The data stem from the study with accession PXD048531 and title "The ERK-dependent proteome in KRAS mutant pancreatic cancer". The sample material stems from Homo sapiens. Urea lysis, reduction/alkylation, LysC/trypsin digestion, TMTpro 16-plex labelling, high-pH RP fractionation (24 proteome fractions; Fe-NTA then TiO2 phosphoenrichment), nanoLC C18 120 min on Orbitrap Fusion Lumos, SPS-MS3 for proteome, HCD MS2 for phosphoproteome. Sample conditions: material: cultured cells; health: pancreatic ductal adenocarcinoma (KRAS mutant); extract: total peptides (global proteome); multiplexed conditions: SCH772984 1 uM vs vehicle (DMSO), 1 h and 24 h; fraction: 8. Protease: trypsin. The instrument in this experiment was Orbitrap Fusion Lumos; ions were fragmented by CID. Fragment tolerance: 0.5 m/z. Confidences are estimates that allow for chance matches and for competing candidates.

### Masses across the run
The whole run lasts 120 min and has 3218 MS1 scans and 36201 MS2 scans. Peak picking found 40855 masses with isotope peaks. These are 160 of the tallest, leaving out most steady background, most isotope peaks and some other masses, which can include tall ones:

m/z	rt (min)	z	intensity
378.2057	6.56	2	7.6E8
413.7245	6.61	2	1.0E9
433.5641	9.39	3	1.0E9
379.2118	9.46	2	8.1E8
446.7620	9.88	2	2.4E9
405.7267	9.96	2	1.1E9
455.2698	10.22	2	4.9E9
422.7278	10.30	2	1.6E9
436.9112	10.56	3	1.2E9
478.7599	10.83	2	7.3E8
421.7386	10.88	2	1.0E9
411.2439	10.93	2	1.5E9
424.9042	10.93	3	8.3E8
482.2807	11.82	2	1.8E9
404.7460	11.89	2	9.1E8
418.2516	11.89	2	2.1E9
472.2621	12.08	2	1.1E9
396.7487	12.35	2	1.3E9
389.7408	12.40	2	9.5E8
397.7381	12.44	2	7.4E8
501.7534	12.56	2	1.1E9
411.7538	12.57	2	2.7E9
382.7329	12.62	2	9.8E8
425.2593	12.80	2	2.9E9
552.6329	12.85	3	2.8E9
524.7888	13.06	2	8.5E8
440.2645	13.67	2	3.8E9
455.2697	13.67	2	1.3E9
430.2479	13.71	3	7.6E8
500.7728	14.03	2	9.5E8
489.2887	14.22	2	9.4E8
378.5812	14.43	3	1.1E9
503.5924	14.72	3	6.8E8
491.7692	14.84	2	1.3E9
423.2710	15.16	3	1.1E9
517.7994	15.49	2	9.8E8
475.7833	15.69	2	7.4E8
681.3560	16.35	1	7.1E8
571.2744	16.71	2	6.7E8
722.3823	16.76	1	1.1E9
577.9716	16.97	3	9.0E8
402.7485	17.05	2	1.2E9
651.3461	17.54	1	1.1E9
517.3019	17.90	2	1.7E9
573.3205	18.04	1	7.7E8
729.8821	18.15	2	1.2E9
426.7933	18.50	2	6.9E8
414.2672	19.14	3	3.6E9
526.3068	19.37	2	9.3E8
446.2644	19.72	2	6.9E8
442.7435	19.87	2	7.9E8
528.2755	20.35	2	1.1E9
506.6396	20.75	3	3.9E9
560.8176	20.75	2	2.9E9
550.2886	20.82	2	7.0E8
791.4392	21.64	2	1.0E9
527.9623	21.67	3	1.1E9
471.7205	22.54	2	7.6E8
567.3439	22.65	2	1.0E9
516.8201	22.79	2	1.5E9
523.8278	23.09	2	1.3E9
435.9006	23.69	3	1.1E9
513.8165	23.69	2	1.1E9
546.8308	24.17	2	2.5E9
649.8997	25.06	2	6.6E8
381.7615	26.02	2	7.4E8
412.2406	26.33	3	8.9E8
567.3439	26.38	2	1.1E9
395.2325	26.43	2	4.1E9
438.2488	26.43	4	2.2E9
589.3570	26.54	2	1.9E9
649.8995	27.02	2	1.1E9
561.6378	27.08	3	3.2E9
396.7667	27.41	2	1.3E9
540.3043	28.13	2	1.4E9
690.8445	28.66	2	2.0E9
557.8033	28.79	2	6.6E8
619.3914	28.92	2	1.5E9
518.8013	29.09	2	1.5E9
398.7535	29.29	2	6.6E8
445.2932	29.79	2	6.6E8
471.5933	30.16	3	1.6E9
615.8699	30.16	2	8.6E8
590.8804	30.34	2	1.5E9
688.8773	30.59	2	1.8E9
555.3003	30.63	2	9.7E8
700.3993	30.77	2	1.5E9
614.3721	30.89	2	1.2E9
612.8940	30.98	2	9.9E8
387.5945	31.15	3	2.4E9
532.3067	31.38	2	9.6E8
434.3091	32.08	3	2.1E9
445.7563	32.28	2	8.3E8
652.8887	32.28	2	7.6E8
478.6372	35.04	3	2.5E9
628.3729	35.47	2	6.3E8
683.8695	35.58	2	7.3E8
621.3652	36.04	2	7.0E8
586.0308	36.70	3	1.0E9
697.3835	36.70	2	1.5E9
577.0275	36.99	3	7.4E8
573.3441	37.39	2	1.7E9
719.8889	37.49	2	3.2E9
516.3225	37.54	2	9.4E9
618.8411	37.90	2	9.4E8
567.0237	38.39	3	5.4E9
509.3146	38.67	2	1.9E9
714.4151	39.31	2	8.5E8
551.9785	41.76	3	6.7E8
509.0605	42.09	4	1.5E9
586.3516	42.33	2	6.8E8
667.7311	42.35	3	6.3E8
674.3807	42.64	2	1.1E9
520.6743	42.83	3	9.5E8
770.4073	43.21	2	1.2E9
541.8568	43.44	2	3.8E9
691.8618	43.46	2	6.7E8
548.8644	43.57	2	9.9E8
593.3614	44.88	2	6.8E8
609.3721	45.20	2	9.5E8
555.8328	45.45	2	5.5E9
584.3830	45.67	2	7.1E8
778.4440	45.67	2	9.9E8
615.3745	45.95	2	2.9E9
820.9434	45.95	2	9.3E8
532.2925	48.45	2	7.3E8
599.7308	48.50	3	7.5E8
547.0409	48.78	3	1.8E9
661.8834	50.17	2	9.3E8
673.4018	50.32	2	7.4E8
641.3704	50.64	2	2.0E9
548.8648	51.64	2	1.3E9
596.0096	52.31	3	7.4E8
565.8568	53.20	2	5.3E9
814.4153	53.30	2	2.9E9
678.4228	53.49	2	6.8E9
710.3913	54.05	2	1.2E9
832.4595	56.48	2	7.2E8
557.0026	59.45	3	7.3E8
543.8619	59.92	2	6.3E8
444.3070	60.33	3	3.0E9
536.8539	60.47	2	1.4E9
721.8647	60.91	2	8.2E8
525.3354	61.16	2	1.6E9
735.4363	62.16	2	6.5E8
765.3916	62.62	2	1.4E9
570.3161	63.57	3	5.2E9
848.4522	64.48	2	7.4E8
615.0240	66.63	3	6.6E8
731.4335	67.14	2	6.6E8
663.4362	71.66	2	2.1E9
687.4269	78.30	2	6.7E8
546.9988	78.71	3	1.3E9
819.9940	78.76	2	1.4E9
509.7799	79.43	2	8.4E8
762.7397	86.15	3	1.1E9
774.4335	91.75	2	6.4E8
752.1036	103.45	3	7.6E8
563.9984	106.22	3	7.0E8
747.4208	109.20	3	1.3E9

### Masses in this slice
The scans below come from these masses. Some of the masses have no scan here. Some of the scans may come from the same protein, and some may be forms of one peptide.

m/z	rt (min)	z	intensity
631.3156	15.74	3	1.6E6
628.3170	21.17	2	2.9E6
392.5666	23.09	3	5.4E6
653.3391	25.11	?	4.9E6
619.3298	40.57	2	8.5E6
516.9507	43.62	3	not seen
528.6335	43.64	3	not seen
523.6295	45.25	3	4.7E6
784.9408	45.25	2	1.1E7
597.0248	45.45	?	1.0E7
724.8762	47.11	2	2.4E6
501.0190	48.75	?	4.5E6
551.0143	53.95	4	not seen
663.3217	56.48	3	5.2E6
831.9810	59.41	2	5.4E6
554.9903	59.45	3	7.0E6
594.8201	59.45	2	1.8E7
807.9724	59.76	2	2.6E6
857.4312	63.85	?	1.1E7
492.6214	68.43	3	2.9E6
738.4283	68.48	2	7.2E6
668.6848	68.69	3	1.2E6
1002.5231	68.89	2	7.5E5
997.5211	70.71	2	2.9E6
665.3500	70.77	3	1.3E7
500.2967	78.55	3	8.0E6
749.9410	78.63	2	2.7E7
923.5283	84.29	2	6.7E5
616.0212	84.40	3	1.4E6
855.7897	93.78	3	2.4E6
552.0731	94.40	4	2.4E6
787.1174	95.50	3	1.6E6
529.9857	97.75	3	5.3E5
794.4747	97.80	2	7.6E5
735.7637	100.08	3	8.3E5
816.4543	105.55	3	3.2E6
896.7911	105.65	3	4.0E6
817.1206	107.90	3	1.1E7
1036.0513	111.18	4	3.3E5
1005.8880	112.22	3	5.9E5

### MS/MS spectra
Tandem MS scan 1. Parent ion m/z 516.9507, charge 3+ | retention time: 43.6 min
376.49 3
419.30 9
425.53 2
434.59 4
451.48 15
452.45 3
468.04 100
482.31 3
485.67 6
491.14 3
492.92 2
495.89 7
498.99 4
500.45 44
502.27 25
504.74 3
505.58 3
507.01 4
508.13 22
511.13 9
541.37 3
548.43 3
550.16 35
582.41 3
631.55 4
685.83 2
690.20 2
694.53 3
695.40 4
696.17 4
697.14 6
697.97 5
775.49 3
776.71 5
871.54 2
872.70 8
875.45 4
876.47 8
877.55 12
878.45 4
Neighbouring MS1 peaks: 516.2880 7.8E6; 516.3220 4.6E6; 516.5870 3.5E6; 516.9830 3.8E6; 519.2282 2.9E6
Explained peaks: none made
Matches: no reliable match

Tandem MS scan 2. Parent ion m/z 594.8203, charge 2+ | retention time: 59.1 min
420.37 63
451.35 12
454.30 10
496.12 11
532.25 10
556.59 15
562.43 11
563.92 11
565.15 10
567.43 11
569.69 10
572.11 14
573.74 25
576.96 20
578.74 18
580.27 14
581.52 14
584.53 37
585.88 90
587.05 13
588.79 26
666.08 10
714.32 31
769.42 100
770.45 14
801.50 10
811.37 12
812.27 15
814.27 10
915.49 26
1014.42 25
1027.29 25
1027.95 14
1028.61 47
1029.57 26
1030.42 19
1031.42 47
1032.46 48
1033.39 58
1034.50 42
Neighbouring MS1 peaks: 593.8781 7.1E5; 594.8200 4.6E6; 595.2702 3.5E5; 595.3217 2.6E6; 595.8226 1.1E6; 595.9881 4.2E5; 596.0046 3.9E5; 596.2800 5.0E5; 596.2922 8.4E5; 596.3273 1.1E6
Explained peaks:
ion	m/z
y6	769.42
b1 +[+304.2071]-D	420.37
b2 +F	567.43
b3 +F	714.32
b4 +S	801.50
b5 +N	915.49
b6 +V	1014.42
prec-H2O 2+	585.88
y6 M+1	770.45
Matches:
* [+304.2071]-DFFSNVR - 99%
Protein: Antiviral innate immune response receptor RIG-I (RIGI, O95786)

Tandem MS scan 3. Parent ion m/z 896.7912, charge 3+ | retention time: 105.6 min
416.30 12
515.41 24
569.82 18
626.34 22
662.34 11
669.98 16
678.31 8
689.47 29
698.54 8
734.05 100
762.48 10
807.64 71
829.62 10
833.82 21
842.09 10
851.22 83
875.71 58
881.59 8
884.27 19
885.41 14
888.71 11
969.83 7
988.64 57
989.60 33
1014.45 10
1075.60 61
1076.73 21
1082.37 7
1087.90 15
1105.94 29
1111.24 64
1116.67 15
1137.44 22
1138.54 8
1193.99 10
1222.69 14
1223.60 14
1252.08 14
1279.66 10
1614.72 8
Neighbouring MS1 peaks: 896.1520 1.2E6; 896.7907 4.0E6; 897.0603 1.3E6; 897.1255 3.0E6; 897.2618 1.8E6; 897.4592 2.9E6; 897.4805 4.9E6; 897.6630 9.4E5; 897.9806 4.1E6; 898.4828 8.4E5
Explained peaks:
ion	m/z
y3 +LQR	416.30
y4 +V	515.41
y5 +F	662.34
y9	988.64
y10 +S	1075.60
y11 +F	1222.69
b5	881.59
b7 2+ +QE	569.82
b8 2+ +L	626.34
b9 2+ +S	669.98
b10 2+ +G	698.54
b11 2+ +A	734.05
b12 2+ +F	807.64
b13 2+ +S	851.22
b17 2+	1014.45
b18 2+ +F	1087.90
b19 2+ +V	1137.44
b20 2+ +L	1193.99
b13-H2O 2+	842.09
y9 M+1	989.60
y10 M+1	1076.73
Matches:
* [+304.2071]-C[+57.0215]LDTSQELSGAFSPSAAFVLQR - 90%
Protein: Fibronectin type III domain-containing protein 3B (FNDC3B, Q53EP0)

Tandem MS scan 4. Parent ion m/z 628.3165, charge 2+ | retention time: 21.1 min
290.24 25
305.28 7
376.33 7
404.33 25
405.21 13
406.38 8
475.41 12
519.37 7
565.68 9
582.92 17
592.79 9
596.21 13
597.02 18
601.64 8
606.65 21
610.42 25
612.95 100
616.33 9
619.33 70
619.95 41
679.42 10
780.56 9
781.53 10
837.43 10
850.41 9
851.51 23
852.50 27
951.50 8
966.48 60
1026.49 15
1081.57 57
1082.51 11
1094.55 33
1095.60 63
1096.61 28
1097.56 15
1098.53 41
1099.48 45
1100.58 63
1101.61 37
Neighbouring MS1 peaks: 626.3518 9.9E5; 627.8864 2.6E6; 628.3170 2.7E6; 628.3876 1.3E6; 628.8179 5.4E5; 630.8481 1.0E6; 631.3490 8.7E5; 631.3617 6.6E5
Explained peaks:
ion	m/z
y2 +DR	290.24
y7	850.41
b2 +[+304.2071]-TL	519.37
b3 +C[+57.0215]	679.42
b5 +SA	837.43
b6 +E	966.48
b7 +D	1081.57
prec-H2O 2+	619.33
b7 M+1	1082.51
Matches:
* [+304.2071]-TLC[+57.0215]SAEDR - 98%
Protein: DENN domain-containing protein 3 (DENND3, A2RUS2)

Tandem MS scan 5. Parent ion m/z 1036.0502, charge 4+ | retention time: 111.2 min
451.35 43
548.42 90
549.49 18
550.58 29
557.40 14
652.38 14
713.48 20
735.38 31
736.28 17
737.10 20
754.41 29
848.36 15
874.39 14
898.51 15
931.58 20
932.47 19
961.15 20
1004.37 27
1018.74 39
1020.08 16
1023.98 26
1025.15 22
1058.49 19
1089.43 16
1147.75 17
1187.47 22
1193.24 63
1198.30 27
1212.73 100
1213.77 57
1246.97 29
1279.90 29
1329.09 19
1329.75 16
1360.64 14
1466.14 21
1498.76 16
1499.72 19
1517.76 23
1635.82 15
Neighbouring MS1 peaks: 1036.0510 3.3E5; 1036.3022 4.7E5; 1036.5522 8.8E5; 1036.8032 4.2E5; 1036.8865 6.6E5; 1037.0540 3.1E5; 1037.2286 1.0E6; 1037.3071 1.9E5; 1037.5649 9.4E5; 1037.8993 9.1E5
Explained peaks:
ion	m/z
y1 +K[+304.2071]	451.35
y2 +P	548.42
y17 2+	1089.43
b8 2+	557.40
b9 +V	1212.73
b27 2+	1517.76
y6-NH3	931.58
b22-H2O 2+	1279.90
y2 M+1	549.49
b9 M+1	1213.77
Matches:
* [+304.2071]-APEPEDVAVPGGVDLLTLPQLC[+57.0215]FPGGVC[+57.0215]VATEPK[+304.2071] - 60%
* none of these - 40%
Protein: DENN domain-containing protein 3 (DENND3, A2RUS2), if the peptide is right

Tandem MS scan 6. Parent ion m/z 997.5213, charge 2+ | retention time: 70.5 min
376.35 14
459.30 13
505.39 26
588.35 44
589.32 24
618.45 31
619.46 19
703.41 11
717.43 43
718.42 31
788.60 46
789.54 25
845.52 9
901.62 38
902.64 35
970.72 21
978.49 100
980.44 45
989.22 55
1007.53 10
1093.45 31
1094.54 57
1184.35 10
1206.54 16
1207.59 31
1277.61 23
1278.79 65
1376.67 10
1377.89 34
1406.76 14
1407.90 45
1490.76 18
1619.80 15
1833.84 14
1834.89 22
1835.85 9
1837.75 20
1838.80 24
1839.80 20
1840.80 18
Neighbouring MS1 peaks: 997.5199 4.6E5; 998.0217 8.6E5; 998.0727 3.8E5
Explained peaks:
ion	m/z
y4	459.30
y5 +E	588.35
y6 +D	703.41
y10	1093.45
y11 +I	1206.54
y12 +A	1277.61
y13 +V	1376.67
b1 +[+304.2071]-A	376.35
b2 +E	505.39
b3 +L	618.45
b4 +V	717.43
b5 +A	788.60
b6 +I	901.62
b11	1406.76
b7-H2O	970.72
b5 M+1	789.54
Matches:
* [+304.2071]-AELVAISSSEDEGNLR - 99%
Protein: Microtubule-actin cross-linking factor 1, isoforms 1/2/3/4/5 (MACF1, Q9UPN3)

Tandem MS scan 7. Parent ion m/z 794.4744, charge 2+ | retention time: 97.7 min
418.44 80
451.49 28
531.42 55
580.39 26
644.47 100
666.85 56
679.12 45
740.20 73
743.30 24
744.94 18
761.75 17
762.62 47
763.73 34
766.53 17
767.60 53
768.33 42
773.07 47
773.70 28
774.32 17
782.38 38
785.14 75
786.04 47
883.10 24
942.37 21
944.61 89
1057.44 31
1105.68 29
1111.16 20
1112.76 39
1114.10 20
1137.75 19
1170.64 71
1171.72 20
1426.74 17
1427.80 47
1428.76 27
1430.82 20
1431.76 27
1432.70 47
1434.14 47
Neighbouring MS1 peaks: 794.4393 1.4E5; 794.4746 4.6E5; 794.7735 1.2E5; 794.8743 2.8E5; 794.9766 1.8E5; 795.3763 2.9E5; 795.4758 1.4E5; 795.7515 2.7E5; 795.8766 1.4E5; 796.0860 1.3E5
Explained peaks:
ion	m/z
y1 +K[+304.2071]	451.49
y2 +E	580.39
y3 +C[+57.0215]	740.20
y5 +FG	944.61
y6 +L	1057.44
y7 +L	1170.64
b1 +[+304.2071]-I	418.44
b2 +L	531.42
b3 +L	644.47
b7	1137.75
b4-H2O	773.70
prec-H2O 2+	785.14
y7 M+1	1171.72
Matches:
* [+304.2071]-ILLFGC[+57.0215]EK[+304.2071] - 99%
Protein: Golgin subfamily A member 4 (GOLGA4, Q13439)

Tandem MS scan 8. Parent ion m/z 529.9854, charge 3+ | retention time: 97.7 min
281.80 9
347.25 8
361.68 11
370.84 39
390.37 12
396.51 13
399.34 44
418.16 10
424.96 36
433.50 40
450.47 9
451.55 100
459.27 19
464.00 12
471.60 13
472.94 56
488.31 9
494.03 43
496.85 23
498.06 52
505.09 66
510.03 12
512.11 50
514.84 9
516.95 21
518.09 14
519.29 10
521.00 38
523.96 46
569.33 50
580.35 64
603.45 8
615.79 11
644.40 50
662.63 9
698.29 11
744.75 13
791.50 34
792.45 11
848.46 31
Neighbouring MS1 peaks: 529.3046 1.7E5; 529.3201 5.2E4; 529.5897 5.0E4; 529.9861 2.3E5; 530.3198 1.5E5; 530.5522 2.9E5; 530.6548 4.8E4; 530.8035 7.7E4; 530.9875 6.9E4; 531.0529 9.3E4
Same neutral mass as scan 7, in a different charge state and at about the same time. Recurring here: scan 7's b1, b3 and y2.
Explained peaks:
ion	m/z
y2 +EK[+304.2071]	580.35
y3 2+ +C[+57.0215]	370.84
y4 2+ +G	399.34
y5 2+ +F	472.94
b1 +[+304.2071]-I	418.16
b3 +LL	644.40
b4 +F	791.50
b4 2+	396.51
b5 +G	848.46
b5 2+	424.96
b6 2+ +C[+57.0215]	505.09
b7 2+ +E	569.33
a1 or y4-H2O 2+	390.37
prec-H2O 3+	523.96
b4 M+1	792.45
Matches:
* [+304.2071]-ILLFGC[+57.0215]EK[+304.2071] - 99%
Protein: Golgin subfamily A member 4 (GOLGA4, Q13439)

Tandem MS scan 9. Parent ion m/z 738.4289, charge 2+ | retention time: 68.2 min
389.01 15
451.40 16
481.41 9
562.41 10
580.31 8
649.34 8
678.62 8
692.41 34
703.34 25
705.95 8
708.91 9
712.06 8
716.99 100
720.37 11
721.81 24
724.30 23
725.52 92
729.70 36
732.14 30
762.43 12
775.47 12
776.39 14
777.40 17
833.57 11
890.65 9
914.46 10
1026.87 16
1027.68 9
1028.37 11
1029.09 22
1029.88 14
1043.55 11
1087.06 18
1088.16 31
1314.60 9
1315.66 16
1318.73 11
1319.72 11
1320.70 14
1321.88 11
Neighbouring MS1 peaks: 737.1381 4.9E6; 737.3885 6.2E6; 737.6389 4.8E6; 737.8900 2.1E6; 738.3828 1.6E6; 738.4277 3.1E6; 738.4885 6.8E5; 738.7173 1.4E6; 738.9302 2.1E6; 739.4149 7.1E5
Explained peaks:
ion	m/z
y8	914.46
y9 +E	1043.55
b2 +[+304.2071]-QE	562.41
b3 +S	649.34
b4 +L	762.43
b5 +Q	890.65
prec-H2O 2+	729.70
Matches:
* [+304.2071]-QESLQAILNR - 90%
Protein: Microtubule-actin cross-linking factor 1, isoforms 1/2/3/4/5 (MACF1, Q9UPN3)

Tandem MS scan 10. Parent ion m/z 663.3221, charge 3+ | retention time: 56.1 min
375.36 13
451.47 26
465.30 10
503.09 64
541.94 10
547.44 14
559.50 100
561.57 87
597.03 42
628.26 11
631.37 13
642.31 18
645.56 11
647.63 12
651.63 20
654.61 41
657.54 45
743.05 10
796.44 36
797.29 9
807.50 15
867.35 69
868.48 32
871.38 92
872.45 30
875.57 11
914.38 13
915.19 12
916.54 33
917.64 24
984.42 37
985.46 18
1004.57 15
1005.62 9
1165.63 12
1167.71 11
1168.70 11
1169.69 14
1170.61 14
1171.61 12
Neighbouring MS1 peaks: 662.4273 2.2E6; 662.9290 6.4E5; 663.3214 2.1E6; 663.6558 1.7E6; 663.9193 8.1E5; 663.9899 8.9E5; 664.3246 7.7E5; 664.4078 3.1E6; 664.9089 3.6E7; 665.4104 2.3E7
Explained peaks:
ion	m/z
y3 +SLR	375.36
y6 +EYE	796.44
y7 +A	867.35
y8 +H	1004.57
y8 2+	503.09
y9 2+ +L	559.50
b1 +[+304.2071]-C[+57.0215]	465.30
b2 +Y	628.26
b4 +QD	871.38
b5 +L	984.42
b6 2+ +H	561.57
b7 2+ +A	597.03
b9 2+ +EY	743.05
b10 2+ +E	807.50
prec-H2O 3+	657.54
y6 M+1	797.29
y7 M+1	868.48
b4 M+1	872.45
b5 M+1	985.46
y8 M+1	1005.62
Matches:
* [+304.2071]-C[+57.0215]YQDLHAEYESLR - 99%
Protein: Centromere protein F (CENPF, P49454)

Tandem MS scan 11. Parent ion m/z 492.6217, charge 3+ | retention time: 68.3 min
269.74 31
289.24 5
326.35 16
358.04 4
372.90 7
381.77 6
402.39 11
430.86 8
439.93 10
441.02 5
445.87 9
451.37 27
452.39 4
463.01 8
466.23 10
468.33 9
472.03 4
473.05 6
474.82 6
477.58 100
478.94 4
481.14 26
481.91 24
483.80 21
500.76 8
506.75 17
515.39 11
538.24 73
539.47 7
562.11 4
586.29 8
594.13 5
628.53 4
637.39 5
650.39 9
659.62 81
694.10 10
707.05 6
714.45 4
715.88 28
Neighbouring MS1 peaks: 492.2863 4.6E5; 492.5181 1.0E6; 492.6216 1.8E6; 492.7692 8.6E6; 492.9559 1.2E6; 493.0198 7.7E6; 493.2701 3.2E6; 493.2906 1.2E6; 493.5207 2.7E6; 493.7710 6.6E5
Explained peaks:
ion	m/z
y2 +NR	289.24
y3 +L	402.39
y4 +I	515.39
y5 +A	586.29
y6 +Q	714.45
y6 2+	358.04
b5 2+	445.87
b7 2+ +AI	538.24
Matches:
* [+304.2071]-QESLQAILNR - 90%
Protein: Microtubule-actin cross-linking factor 1, isoforms 1/2/3/4/5 (MACF1, Q9UPN3)

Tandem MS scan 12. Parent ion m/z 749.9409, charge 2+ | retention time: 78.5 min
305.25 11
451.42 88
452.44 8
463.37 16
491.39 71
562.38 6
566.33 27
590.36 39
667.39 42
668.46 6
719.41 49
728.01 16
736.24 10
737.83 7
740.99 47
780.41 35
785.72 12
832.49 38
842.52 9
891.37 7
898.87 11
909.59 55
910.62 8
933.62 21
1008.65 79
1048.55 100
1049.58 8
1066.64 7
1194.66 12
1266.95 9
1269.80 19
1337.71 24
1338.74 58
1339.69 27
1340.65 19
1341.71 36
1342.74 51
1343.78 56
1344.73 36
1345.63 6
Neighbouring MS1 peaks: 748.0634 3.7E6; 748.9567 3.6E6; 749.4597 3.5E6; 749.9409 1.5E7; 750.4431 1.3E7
Explained peaks:
ion	m/z
y1 +K[+304.2071]	451.42
y2 +D	566.33
y3 +T	667.39
y4 +L	780.41
y5 +E	909.59
y6 +V	1008.65
b1 +[+304.2071]-W	491.39
b2 +V	590.36
b3 +E	719.41
b4 +L	832.49
b5 +T	933.62
b6 +D	1048.55
y5-H2O	891.37
a1	463.37
a2	562.38
prec-H2O 2+	740.99
y1 M+1	452.44
y3 M+1	668.46
y5 M+1	910.62
b6 M+1	1049.58
Matches:
* [+304.2071]-WVELTDK[+304.2071] - 99%
Protein: Microtubule-actin cross-linking factor 1, isoforms 1/2/3/4/5 (MACF1, Q9UPN3)

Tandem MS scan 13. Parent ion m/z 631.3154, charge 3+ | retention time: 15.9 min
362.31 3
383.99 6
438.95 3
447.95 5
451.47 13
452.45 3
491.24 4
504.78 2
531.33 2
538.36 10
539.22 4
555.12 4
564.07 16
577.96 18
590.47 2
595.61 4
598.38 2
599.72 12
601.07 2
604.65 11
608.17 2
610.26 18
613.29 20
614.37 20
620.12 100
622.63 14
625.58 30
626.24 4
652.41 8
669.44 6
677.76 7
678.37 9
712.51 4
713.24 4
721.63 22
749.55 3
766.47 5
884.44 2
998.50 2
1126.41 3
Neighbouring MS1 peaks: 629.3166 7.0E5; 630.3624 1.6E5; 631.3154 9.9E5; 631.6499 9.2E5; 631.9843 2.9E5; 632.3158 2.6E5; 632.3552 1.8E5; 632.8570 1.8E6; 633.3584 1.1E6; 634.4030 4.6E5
Explained peaks:
ion	m/z
y1 +K[+304.2071]	451.47
y2 +S	538.36
y3 +N	652.41
y4 +N	766.47
y5 2+ +Q	447.95
y6 2+ +N	504.78
y8 2+ +TD	613.29
b5	884.44
b6 +N	998.50
b7 +Q	1126.41
b7 2+	564.07
b10 2+ +NNS	721.63
b10-H2O 2+	712.51
prec-H2O 3+	625.58
y1 M+1	452.45
y2 M+1	539.22
Matches:
* [+304.2071]-SEM[+15.9949]TDNQNNSK[+304.2071] - 99%
Protein: Centromere protein F (CENPF, P49454)

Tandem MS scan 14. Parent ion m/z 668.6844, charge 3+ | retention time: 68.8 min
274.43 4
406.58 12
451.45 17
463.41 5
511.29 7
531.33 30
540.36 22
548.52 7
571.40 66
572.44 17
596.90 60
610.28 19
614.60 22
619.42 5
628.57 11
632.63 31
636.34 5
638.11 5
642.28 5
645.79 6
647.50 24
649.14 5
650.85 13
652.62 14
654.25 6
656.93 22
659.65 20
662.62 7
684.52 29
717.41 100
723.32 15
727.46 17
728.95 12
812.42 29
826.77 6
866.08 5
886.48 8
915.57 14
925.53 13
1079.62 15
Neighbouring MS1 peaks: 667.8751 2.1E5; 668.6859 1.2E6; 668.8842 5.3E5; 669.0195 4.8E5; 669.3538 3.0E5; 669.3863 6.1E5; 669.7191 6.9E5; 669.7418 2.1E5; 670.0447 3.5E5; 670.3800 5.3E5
Explained peaks:
ion	m/z
y2 +VR	274.43
y5 +PAE	571.40
y6 +L	684.52
y7 +Q	812.42
y8 +I	925.53
y8 2+	463.41
b3 +[+304.2071]-TPE	632.63
b7	1079.62
b7 2+	540.36
b8 2+ +I	596.90
b10 2+ +QL	717.41
b13 2+ +PAE	866.08
b14 2+ +V	915.57
b7-H2O 2+	531.33
b1 or y7 2+	406.58
y5 M+1	572.44
Matches:
* [+304.2071]-TPEGC[+57.0215]TEIQLPAEVR - 99%
Protein: E3 ubiquitin-protein ligase E3D (UBE3D, Q7Z6J8)

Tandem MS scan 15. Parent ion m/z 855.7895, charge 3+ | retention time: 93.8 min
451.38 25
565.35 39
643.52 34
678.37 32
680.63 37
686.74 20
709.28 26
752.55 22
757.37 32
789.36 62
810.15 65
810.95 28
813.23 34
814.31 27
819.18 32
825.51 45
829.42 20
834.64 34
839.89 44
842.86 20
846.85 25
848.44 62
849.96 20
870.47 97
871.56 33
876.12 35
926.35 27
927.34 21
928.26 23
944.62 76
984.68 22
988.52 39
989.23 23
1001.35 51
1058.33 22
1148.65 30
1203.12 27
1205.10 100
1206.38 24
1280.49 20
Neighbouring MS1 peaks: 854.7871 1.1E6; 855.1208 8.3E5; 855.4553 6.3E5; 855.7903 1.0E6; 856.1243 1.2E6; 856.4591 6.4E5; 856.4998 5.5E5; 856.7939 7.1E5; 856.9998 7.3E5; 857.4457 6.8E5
Explained peaks:
ion	m/z
y1 +K[+304.2071]	451.38
y2 +N	565.35
y3 +L	678.37
y4 +F	825.51
y5 +Y	988.52
y6 +C[+57.0215]	1148.65
y7 2+ +H	643.52
y11 2+	848.44
b4	757.37
b5 +L	870.47
b10 2+	709.28
b11 2+ +C[+57.0215]	789.36
b13 2+ +YF	944.62
b14 2+ +L	1001.35
b15 2+ +N	1058.33
prec-H2O 3+	849.96
b5 M+1	871.56
Matches:
* [+304.2071]-FYAALPGQQHC[+57.0215]YFLNK[+304.2071] - 99%
Protein: Mediator of RNA polymerase II transcription subunit 1 (MED1, Q15648)

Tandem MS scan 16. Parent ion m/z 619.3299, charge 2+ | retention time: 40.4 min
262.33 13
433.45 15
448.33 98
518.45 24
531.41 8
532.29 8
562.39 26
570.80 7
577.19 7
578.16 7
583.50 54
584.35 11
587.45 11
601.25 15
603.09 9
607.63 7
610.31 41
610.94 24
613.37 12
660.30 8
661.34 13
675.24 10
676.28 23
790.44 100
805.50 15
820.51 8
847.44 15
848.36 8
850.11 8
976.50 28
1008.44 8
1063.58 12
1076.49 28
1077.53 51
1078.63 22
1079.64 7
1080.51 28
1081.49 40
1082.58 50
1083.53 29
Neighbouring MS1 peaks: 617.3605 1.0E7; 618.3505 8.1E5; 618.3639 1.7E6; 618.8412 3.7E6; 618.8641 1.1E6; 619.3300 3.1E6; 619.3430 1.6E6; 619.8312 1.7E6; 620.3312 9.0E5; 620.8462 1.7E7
Explained peaks:
ion	m/z
y3 +C[+57.0215]LR	448.33
y5 +LD	676.28
y6 +E	805.50
b1 +[+304.2071]-Q	433.45
b2 +E	562.39
b4 +LD	790.44
b6 +C[+57.0215]L	1063.58
prec-H2O 2+	610.31
Matches:
* [+304.2071]-QELDC[+57.0215]LR - 95%
Protein: Centromere protein F (CENPF, P49454)

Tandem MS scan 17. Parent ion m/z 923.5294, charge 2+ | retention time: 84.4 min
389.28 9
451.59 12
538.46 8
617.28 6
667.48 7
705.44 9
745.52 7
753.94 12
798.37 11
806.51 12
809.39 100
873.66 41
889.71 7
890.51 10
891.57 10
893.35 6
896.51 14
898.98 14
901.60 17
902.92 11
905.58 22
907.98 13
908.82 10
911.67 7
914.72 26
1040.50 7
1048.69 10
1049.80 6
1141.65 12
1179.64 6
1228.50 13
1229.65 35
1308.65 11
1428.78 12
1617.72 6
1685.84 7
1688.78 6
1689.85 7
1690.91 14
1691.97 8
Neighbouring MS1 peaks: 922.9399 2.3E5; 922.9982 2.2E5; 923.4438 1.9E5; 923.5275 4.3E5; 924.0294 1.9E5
Explained peaks:
ion	m/z
y2 +SK[+304.2071]	538.46
y3 +E	667.48
y4 +M	798.37
y6 +LE	1040.50
y7 +T	1141.65
y10 +TSV	1428.78
b4	705.44
b5 +T	806.51
b7 +LE	1048.69
b8 +M	1179.64
b9 +E	1308.65
b6-H2O	901.60
a6	891.57
prec-H2O 2+	914.72
b7 M+1	1049.80
Matches:
* [+304.2071]-LTSVTLEMESK[+304.2071] - 99%
Protein: Centromere protein F (CENPF, P49454)

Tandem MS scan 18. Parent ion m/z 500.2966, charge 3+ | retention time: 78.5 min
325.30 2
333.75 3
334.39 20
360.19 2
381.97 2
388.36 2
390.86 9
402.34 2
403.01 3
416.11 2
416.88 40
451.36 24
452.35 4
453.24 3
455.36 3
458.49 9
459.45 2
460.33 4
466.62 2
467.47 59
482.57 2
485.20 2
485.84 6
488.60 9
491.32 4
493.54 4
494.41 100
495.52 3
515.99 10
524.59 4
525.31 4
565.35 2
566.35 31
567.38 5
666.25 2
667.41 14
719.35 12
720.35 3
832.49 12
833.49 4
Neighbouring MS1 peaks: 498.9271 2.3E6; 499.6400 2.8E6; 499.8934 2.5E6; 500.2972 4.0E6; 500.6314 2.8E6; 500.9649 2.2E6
The same neutral mass as scan 12, at another charge and at about the same time. The peaks in common include that scan's b1, b3, b4, y1, y2 and y3.
Explained peaks:
ion	m/z
y1 +K[+304.2071]	451.36
y2 +D	566.35
y3 +T	667.41
y3 2+	334.39
y4 2+ +L	390.86
y5 2+ +E	455.36
b1 +[+304.2071]-W	491.32
b3 +VE	719.35
b4 +L	832.49
b4 2+	416.88
b5 2+ +T	467.47
b5-H2O 2+	458.49
b6-H2O 2+	515.99
prec-H2O 3+	494.41
y1 M+1	452.35
y2 M+1	567.38
b3 M+1	720.35
b4 M+1	833.49
Matches:
* [+304.2071]-WVELTDK[+304.2071] - 99%
Protein: Microtubule-actin cross-linking factor 1, isoforms 1/2/3/4/5 (MACF1, Q9UPN3)

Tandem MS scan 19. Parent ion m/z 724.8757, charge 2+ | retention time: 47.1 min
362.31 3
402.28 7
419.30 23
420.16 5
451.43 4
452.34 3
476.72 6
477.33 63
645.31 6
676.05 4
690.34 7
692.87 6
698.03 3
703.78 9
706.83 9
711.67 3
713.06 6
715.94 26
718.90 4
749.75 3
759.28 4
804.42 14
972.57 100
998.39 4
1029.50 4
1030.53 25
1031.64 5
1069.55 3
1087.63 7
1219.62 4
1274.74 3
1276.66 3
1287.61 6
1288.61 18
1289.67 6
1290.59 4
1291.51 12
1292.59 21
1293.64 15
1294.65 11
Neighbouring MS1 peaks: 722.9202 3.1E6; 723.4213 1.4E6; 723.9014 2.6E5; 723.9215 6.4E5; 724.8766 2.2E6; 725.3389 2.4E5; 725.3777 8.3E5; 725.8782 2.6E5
Explained peaks:
ion	m/z
y3 +PFR	419.30
y5 +PE	645.31
y6 +N	759.28
y9 +GGV	972.57
y10 +N[+0.9840]	1087.63
b1 +[+304.2071]-G	362.31
b2 +N[+0.9840]	477.33
b5 +GGV	690.34
b6 +N	804.42
b8 +PE	1030.53
b10 +PF	1274.74
y3-NH3	402.28
y10-H2O	1069.55
prec-H2O 2+	715.94
y3 M+1	420.16
b8 M+1	1031.64
Matches:
* [+304.2071]-GN[+0.9840]GGVNPEPFR - 99%
Protein: Microtubule-actin cross-linking factor 1, isoforms 1/2/3/4/5 (MACF1, Q9UPN3)

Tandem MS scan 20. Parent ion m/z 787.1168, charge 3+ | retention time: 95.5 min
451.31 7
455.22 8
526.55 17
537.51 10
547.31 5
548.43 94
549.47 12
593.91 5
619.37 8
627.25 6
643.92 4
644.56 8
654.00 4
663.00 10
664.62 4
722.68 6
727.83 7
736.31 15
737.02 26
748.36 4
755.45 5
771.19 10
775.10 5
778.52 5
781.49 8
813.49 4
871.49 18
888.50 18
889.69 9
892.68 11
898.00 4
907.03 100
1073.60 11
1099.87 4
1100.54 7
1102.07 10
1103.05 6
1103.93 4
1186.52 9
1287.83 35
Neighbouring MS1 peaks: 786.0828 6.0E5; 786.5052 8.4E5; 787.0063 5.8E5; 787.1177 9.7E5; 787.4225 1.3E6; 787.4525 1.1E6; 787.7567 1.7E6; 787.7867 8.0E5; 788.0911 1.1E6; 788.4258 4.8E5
Explained peaks:
ion	m/z
y1 +K[+304.2071]	451.31
y2 +P	548.43
y5 +PGW	888.50
b6 2+	663.00
b7 2+ +F	736.31
b9 2+ +PG	813.49
y5-NH3	871.49
y2 M+1	549.47
y5 M+1	889.69
Matches:
* [+304.2071]-K[+304.2071]WENGTFPGWPK[+304.2071] - 99%
Protein: Splicing factor 3A subunit 3 (SF3A3, Q12874)

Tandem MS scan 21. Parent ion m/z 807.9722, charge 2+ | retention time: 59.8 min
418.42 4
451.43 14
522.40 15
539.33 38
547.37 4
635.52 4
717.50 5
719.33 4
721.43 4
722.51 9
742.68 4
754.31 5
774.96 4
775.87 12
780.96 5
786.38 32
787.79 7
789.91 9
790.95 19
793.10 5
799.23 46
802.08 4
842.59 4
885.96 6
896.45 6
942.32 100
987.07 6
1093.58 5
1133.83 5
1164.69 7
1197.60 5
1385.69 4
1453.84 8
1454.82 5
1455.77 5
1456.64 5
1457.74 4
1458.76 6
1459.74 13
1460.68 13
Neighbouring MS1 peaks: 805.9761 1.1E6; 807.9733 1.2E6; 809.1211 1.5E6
Explained peaks:
ion	m/z
y1 +K[+304.2071]	451.43
y2 +A	522.40
y3 +I	635.52
y5 +TC[+57.0215]	896.45
y8 +ETA	1197.60
b1 +[+304.2071]-L	418.42
b2 +E	547.37
b4 +TA	719.33
b7 +TC[+57.0215]I	1093.58
b8 +A	1164.69
prec-H2O 2+	799.23
Matches:
* [+304.2071]-LETATC[+57.0215]IAK[+304.2071] - 99%
Protein: Probable phospholipid-transporting ATPase IIB (ATP9B, O43861)

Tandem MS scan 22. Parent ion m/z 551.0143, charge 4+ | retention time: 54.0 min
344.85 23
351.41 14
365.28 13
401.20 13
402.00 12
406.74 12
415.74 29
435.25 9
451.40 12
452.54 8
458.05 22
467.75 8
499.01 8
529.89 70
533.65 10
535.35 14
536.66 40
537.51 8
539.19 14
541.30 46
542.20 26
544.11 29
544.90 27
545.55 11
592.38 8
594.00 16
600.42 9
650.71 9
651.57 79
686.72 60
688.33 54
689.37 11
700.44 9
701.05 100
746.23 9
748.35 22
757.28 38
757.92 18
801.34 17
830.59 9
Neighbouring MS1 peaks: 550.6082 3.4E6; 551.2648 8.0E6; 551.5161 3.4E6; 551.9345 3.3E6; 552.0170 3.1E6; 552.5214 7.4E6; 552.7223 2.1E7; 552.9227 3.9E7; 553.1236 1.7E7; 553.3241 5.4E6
Explained peaks:
ion	m/z
y5	541.30
y6 +F	688.33
y6 2+	344.85
y7 +L	801.34
y12 2+	686.72
y14 3+ +SE	529.89
b4 2+	351.41
b5 2+ +E	415.74
b8 2+ +PC[+57.0215]V	594.00
b9 2+ +D	651.57
b10 2+ +V	701.05
b11 2+ +L	757.28
y9-H2O 2+	499.01
b2-H2O	539.19
y6 M+1	689.37
Matches:
* [+304.2071]-HDGSEPC[+57.0215]VDVLFGDGHR - 99%
Protein: Large ribosomal subunit protein mL53 (MRPL53, Q96EL3)

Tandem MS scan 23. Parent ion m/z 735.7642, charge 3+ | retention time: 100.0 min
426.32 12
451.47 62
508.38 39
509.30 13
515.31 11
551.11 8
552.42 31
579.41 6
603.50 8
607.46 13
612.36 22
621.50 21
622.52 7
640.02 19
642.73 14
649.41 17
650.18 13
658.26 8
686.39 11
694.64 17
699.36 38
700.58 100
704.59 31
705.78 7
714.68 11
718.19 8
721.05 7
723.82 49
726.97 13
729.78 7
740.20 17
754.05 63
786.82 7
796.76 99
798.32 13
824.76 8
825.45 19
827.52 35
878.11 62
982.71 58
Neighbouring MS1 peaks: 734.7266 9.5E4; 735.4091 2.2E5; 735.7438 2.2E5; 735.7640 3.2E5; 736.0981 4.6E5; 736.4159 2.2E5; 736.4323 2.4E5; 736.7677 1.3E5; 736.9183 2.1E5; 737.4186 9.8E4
Explained peaks:
ion	m/z
y1 +K[+304.2071]	451.47
y2 +T	552.42
y3 +F	699.36
y4 +V	798.32
b2 +[+304.2071]-PL	515.31
b6	982.71
b9 2+ +PQA	640.02
b10 2+ +E	704.59
b11 2+ +V	754.05
b12 2+ +F	827.52
b13 2+ +T	878.11
y8-H2O 2+	603.50
a5	825.45
b3 or y8 2+	612.36
prec-H2O 3+	729.78
Matches:
* [+304.2071]-PLPQLEPQAEVFTK[+304.2071] - 99%
Protein: Golgin subfamily A member 4 (GOLGA4, Q13439)

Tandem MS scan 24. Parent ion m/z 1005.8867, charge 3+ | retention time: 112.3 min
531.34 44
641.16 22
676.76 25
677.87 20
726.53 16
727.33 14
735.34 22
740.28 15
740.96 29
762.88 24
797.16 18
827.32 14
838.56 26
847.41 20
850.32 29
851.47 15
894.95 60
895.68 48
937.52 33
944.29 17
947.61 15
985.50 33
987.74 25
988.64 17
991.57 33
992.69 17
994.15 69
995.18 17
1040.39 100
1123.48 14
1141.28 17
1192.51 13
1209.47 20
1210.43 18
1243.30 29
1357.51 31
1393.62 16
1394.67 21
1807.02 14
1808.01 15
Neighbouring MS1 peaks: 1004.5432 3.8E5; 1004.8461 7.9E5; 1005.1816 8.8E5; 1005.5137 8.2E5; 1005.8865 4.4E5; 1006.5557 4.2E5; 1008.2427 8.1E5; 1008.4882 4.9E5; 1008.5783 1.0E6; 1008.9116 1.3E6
Explained peaks:
ion	m/z
y4	531.34
y6 +GF	735.34
y7 +D	850.32
y8 +S	937.52
y11 +SNA	1209.47
b13 2+	797.16
b14 2+ +T	847.41
b15 +L	1807.02
b16 2+ +S	947.61
b18 2+ +NA	1040.39
b20 2+ +SD	1141.28
b22 2+ +GF	1243.30
y11-NH3	1192.51
b14-H2O 2+	838.56
b15-H2O 2+	894.95
y7 M+1	851.47
y11 M+1	1210.43
b15 M+1	1808.01
Matches:
* [+304.2071]-TLGPNPGLILQALTLSNASDGFNLER - 60%
* none of these - 40%
Protein: Endoribonuclease Dicer (DICER1, Q9UPY3), if the peptide is right

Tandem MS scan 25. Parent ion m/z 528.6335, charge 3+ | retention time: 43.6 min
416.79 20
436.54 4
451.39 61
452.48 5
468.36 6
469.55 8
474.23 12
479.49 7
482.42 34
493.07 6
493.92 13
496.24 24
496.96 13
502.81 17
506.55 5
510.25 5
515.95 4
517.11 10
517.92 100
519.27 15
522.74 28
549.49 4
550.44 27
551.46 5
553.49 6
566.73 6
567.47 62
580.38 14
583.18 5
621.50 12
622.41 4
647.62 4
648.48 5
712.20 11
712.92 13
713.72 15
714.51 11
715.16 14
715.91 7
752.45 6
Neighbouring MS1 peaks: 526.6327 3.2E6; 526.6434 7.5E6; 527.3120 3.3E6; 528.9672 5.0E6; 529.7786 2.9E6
Explained peaks:
ion	m/z
y1 +K[+304.2071]	451.39
y2 +V	550.44
y3 +A	621.50
y4 +M	752.45
b5 2+	416.79
b6 2+ +M	482.42
b7 2+ +A	517.92
b8 2+ +V	567.47
prec-H2O 3+	522.74
y1 M+1	452.48
y2 M+1	551.46
y3 M+1	622.41
Matches:
* [+304.2071]-HFGGEMAVK[+304.2071] - 99%
Protein: TATA-binding protein-associated factor 172 (BTAF1, O14981)

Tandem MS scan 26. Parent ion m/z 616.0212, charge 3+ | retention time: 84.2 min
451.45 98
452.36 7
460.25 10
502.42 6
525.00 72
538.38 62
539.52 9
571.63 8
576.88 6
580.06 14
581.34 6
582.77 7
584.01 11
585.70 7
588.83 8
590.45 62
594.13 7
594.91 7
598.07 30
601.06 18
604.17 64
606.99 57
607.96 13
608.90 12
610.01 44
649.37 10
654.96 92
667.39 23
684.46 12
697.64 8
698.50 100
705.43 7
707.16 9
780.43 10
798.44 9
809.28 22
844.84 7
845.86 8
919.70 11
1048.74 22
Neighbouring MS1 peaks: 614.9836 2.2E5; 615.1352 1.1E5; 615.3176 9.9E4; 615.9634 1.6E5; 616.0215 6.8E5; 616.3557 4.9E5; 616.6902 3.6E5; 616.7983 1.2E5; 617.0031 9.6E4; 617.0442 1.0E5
Same neutral mass as scan 17, in a different charge state and at about the same time. The peaks in common include scan 17's b4, b7, y2, y3 and y4.
Explained peaks:
ion	m/z
y1 +K[+304.2071]	451.45
y2 +S	538.38
y3 +E	667.39
y4 +M	798.44
y7 2+ +TLE	571.63
b4	705.43
b6 +TL	919.70
b6 2+	460.25
b7 +E	1048.74
b7 2+	525.00
b8 2+ +M	590.45
b9 2+ +E	654.96
b10 2+ +S	698.50
y3-H2O	649.37
y4-H2O	780.43
b8-H2O 2+	581.34
prec-H2O 3+	610.01
y1 M+1	452.36
y2 M+1	539.52
Matches:
* [+304.2071]-LTSVTLEMESK[+304.2071] - 99%
Protein: Centromere protein F (CENPF, P49454)

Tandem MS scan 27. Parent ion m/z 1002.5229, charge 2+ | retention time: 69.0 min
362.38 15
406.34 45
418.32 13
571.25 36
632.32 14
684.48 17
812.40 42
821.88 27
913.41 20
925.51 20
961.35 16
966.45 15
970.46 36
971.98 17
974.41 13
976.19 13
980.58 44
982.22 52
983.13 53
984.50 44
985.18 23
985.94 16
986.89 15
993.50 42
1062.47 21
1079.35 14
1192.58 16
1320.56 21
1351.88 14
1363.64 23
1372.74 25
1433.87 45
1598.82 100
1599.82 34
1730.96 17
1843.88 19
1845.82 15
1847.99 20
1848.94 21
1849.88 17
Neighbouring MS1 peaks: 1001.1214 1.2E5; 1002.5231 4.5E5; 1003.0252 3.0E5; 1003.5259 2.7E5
Same neutral mass as scan 14, in a different charge state and at about the same time. Shared peaks include that scan's b3, b7, y5, y6, y7 and y8.
Explained peaks:
ion	m/z
y5	571.25
y6 +L	684.48
y7 +Q	812.40
y8 +I	925.51
y12	1372.74
y14 +PE	1598.82
b1 +[+304.2071]-T	406.34
b3 +PE	632.32
b7	1079.35
b8 +I	1192.58
b9 +Q	1320.56
b10 +L	1433.87
b13 +PAE	1730.96
prec-H2O 2+	993.50
y14 M+1	1599.82
Matches:
* [+304.2071]-TPEGC[+57.0215]TEIQLPAEVR - 99%
Protein: E3 ubiquitin-protein ligase E3D (UBE3D, Q7Z6J8)

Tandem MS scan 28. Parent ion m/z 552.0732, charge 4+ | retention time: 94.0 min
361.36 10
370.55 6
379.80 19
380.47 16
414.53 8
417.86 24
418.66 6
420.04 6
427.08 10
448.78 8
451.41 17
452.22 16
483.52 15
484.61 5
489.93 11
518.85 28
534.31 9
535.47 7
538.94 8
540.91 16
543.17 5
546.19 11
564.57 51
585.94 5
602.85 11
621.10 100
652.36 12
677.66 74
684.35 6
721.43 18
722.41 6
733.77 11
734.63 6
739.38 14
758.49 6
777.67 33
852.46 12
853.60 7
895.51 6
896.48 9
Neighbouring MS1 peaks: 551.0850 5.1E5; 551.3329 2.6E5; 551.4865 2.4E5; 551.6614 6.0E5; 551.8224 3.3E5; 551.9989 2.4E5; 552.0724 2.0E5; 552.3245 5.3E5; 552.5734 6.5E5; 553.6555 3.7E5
Explained peaks:
ion	m/z
y1 +K[+304.2071]	451.41
y7 2+	621.10
y7 3+	414.53
y8 2+ +L	677.66
y9 2+ +L	733.77
y9 3+	489.93
y10 2+ +S	777.67
y10 3+	518.85
b3 +[+304.2071]-TFV	652.36
b4 +S	739.38
b5 +L	852.46
b6 2+ +L	483.52
b4-H2O	721.43
y6 2+ or y2	564.57
b4-H2O M+1	722.41
b5 M+1	853.60
Matches:
* [+304.2071]-TFVSLLIC[+57.0215]EHHLK[+304.2071] - 99%
Protein: Antiviral innate immune response receptor RIG-I (RIGI, O95786)

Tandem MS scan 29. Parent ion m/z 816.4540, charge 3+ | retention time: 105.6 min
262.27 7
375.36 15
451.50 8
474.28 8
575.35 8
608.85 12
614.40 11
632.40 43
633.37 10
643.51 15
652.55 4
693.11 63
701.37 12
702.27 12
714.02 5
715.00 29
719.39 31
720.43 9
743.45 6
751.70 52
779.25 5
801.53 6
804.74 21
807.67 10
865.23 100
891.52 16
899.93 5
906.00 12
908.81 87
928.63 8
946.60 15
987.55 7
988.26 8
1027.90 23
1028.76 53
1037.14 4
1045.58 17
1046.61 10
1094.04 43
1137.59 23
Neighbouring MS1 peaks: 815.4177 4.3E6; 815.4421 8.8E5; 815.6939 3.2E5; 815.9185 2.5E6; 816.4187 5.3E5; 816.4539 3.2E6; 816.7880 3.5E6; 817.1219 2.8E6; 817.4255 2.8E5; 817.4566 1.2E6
Explained peaks:
ion	m/z
y2 +SR	262.27
y3 +I	375.36
y4 +V	474.28
y5 +T	575.35
y6 +G	632.40
y7 +S	719.39
y9 +QV	946.60
y10 +V	1045.58
y15 2+	779.25
b5	891.52
b8 2+ +PVE	608.85
b9 2+ +S	652.55
b11 2+ +VV	751.70
b13 2+ +QV	865.23
b14 2+ +S	908.81
b16 2+ +GT	987.55
b17 2+ +V	1037.14
b18 2+ +I	1094.04
b19 2+ +S	1137.59
y6-H2O	614.40
y7-H2O	701.37
y8-NH3	801.53
b10-H2O 2+	693.11
b10 2+ or y7-NH3	702.27
y6 M+1	633.37
y7 M+1	720.43
y10 M+1	1046.61
Matches:
* [+304.2071]-ILC[+57.0215]EAPVESVVQVSGTVISR - 99%
Protein: Aspartate--tRNA ligase, mitochondrial (DARS2, Q6PI48)

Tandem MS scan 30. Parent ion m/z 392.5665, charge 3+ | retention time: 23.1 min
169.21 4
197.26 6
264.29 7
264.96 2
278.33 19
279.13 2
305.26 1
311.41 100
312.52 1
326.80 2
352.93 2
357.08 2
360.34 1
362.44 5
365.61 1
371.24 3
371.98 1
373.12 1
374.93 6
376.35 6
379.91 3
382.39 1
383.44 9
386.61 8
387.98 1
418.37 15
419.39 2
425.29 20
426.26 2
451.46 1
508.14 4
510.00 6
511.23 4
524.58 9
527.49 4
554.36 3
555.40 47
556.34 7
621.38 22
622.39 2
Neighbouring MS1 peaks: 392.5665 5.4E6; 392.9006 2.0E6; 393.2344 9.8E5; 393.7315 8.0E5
Explained peaks:
ion	m/z
y3 +YSR	425.29
y5 +PV	621.38
y5 2+	311.41
y6 2+ +H	379.91
b1 +[+304.2071]-L	418.37
b2 +H	555.40
b2 2+	278.33
b3 2+ +P	326.80
b4 2+ +V	376.35
a2	527.49
b1 M+1	419.39
y3 M+1	426.26
b2 M+1	556.34
y5 M+1	622.39
Matches:
* [+304.2071]-LHPVYSR - 95%
Protein: Inositol hexakisphosphate and diphosphoinositol-pentakisphosphate kinase 2 (PPIP5K2, O43314)

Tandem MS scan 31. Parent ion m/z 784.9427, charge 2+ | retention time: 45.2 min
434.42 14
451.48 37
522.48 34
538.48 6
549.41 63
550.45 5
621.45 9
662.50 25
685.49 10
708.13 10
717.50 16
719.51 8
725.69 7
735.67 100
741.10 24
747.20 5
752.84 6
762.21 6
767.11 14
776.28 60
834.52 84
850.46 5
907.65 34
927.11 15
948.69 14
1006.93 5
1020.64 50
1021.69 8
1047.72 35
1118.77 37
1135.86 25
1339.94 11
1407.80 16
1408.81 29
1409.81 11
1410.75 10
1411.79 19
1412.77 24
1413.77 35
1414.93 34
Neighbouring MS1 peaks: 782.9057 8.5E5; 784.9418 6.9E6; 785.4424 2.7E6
Explained peaks:
ion	m/z
y1 +K[+304.2071]	451.48
y2 +A	522.48
y3 +V	621.45
y4 +N	735.67
y6 +GD	907.65
y7 +I	1020.64
y8 +D	1135.86
b1 +[+304.2071]-E	434.42
b2 +D	549.41
b3 +I	662.50
b4 +G	719.51
b5 +D	834.52
b6 +N	948.69
b7 +V	1047.72
b8 +A	1118.77
prec-H2O 2+	776.28
b2 M+1	550.45
y7 M+1	1021.69
Matches:
* [+304.2071]-EDIGDNVAK[+304.2071] - 99%
Protein: Centromere protein F (CENPF, P49454)

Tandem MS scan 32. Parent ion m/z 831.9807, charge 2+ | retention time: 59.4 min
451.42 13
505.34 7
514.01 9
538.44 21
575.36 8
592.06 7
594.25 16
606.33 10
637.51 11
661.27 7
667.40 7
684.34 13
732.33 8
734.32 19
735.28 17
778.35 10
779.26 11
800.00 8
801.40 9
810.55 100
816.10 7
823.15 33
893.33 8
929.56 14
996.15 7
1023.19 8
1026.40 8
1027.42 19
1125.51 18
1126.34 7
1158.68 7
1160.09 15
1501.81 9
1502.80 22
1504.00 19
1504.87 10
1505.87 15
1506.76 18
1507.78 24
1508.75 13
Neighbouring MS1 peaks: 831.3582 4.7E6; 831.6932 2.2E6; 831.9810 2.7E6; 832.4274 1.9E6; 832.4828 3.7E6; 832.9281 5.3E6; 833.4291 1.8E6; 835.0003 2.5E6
Explained peaks:
ion	m/z
y1 +K[+304.2071]	451.42
y2 +S	538.44
y3 +E	667.40
y5 +VY	929.56
y7 +TQ	1158.68
b2 +[+304.2071]-SL	505.34
b3 +T	606.33
b4 +Q	734.32
b7 +VYE	1125.51
prec-H2O 2+	823.15
b7 M+1	1126.34
Matches:
* [+304.2071]-SLTQVYESK[+304.2071] - 99%
Protein: Golgin subfamily A member 4 (GOLGA4, Q13439)

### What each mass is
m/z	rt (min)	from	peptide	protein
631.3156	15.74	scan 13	[+304.2071]-SEM[+15.9949]TDNQNNSK[+304.2071]	CENPF
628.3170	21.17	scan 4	[+304.2071]-TLC[+57.0215]SAEDR	DENND3
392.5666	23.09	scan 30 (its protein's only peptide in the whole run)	[+304.2071]-LHPVYSR	PPIP5K2 (rests on one peptide)
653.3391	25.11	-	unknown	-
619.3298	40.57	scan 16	[+304.2071]-QELDC[+57.0215]LR	CENPF
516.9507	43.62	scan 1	unknown	-
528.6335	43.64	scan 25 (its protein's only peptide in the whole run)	[+304.2071]-HFGGEMAVK[+304.2071]	BTAF1 (rests on one peptide)
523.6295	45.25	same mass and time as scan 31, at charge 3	[+304.2071]-EDIGDNVAK[+304.2071]	CENPF
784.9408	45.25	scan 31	[+304.2071]-EDIGDNVAK[+304.2071]	CENPF
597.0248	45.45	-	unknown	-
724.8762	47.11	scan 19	[+304.2071]-GN[+0.9840]GGVNPEPFR	MACF1
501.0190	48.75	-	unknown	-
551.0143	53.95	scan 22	[+304.2071]-HDGSEPC[+57.0215]VDVLFGDGHR	MRPL53
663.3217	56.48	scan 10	[+304.2071]-C[+57.0215]YQDLHAEYESLR	CENPF
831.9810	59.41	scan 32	[+304.2071]-SLTQVYESK[+304.2071]	GOLGA4
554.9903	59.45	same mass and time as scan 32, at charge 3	[+304.2071]-SLTQVYESK[+304.2071]	GOLGA4
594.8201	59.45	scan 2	[+304.2071]-DFFSNVR	RIGI
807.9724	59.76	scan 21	[+304.2071]-LETATC[+57.0215]IAK[+304.2071]	ATP9B
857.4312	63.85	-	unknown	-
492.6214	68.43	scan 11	[+304.2071]-QESLQAILNR	MACF1
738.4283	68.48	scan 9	[+304.2071]-QESLQAILNR	MACF1
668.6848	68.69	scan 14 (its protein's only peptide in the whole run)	[+304.2071]-TPEGC[+57.0215]TEIQLPAEVR	UBE3D (rests on one peptide)
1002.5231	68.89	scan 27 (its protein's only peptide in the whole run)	[+304.2071]-TPEGC[+57.0215]TEIQLPAEVR	UBE3D (rests on one peptide)
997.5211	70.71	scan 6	[+304.2071]-AELVAISSSEDEGNLR	MACF1
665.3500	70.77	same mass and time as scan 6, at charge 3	[+304.2071]-AELVAISSSEDEGNLR	MACF1
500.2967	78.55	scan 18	[+304.2071]-WVELTDK[+304.2071]	MACF1
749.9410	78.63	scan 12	[+304.2071]-WVELTDK[+304.2071]	MACF1
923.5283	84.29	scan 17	[+304.2071]-LTSVTLEMESK[+304.2071]	CENPF
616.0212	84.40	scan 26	[+304.2071]-LTSVTLEMESK[+304.2071]	CENPF
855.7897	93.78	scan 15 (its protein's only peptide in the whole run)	[+304.2071]-FYAALPGQQHC[+57.0215]YFLNK[+304.2071]	MED1 (rests on one peptide)
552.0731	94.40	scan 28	[+304.2071]-TFVSLLIC[+57.0215]EHHLK[+304.2071]	RIGI
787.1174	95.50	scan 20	[+304.2071]-K[+304.2071]WENGTFPGWPK[+304.2071]	SF3A3
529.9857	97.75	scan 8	[+304.2071]-ILLFGC[+57.0215]EK[+304.2071]	GOLGA4
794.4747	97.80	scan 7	[+304.2071]-ILLFGC[+57.0215]EK[+304.2071]	GOLGA4
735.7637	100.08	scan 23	[+304.2071]-PLPQLEPQAEVFTK[+304.2071]	GOLGA4
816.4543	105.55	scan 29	[+304.2071]-ILC[+57.0215]EAPVESVVQVSGTVISR	DARS2
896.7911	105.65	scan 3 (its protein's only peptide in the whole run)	[+304.2071]-C[+57.0215]LDTSQELSGAFSPSAAFVLQR	FNDC3B (rests on one peptide)
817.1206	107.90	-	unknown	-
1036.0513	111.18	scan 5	[+304.2071]-APEPEDVAVPGGVDLLTLPQLC[+57.0215]FPGGVC[+57.0215]VATEPK[+304.2071] (uncertain)	DENND3, if the peptide is right
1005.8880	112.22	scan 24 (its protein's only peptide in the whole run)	[+304.2071]-TLGPNPGLILQALTLSNASDGFNLER (uncertain)	DICER1, if the peptide is right (rests on one peptide)

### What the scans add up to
- Scans 2 and 28: 2 peptides of Antiviral innate immune response receptor RIG-I (RIGI, O95786). These scans cover residues 271-283 and 569-575 of its 925 residues.
- Scans 6, 9, 11, 12, 18 and 19: 4 peptides of Microtubule-actin cross-linking factor 1, isoforms 1/2/3/4/5 (MACF1, Q9UPN3). These scans cover residues 572-587, 3347-3357, 4457-4466 and 4669-4675 of its 7388 residues.
- Scans 7, 8, 23 and 32: 3 peptides of Golgin subfamily A member 4 (GOLGA4, Q13439). These scans cover residues 247-260, 883-891 and 1080-1087 of its 2230 residues.
- Scans 10, 13, 16, 17, 26 and 31: 5 peptides of Centromere protein F (CENPF, P49454). These scans cover residues 752-764, 1112-1122, 1593-1599, 1613-1623 and 1880-1888 of its 3114 residues.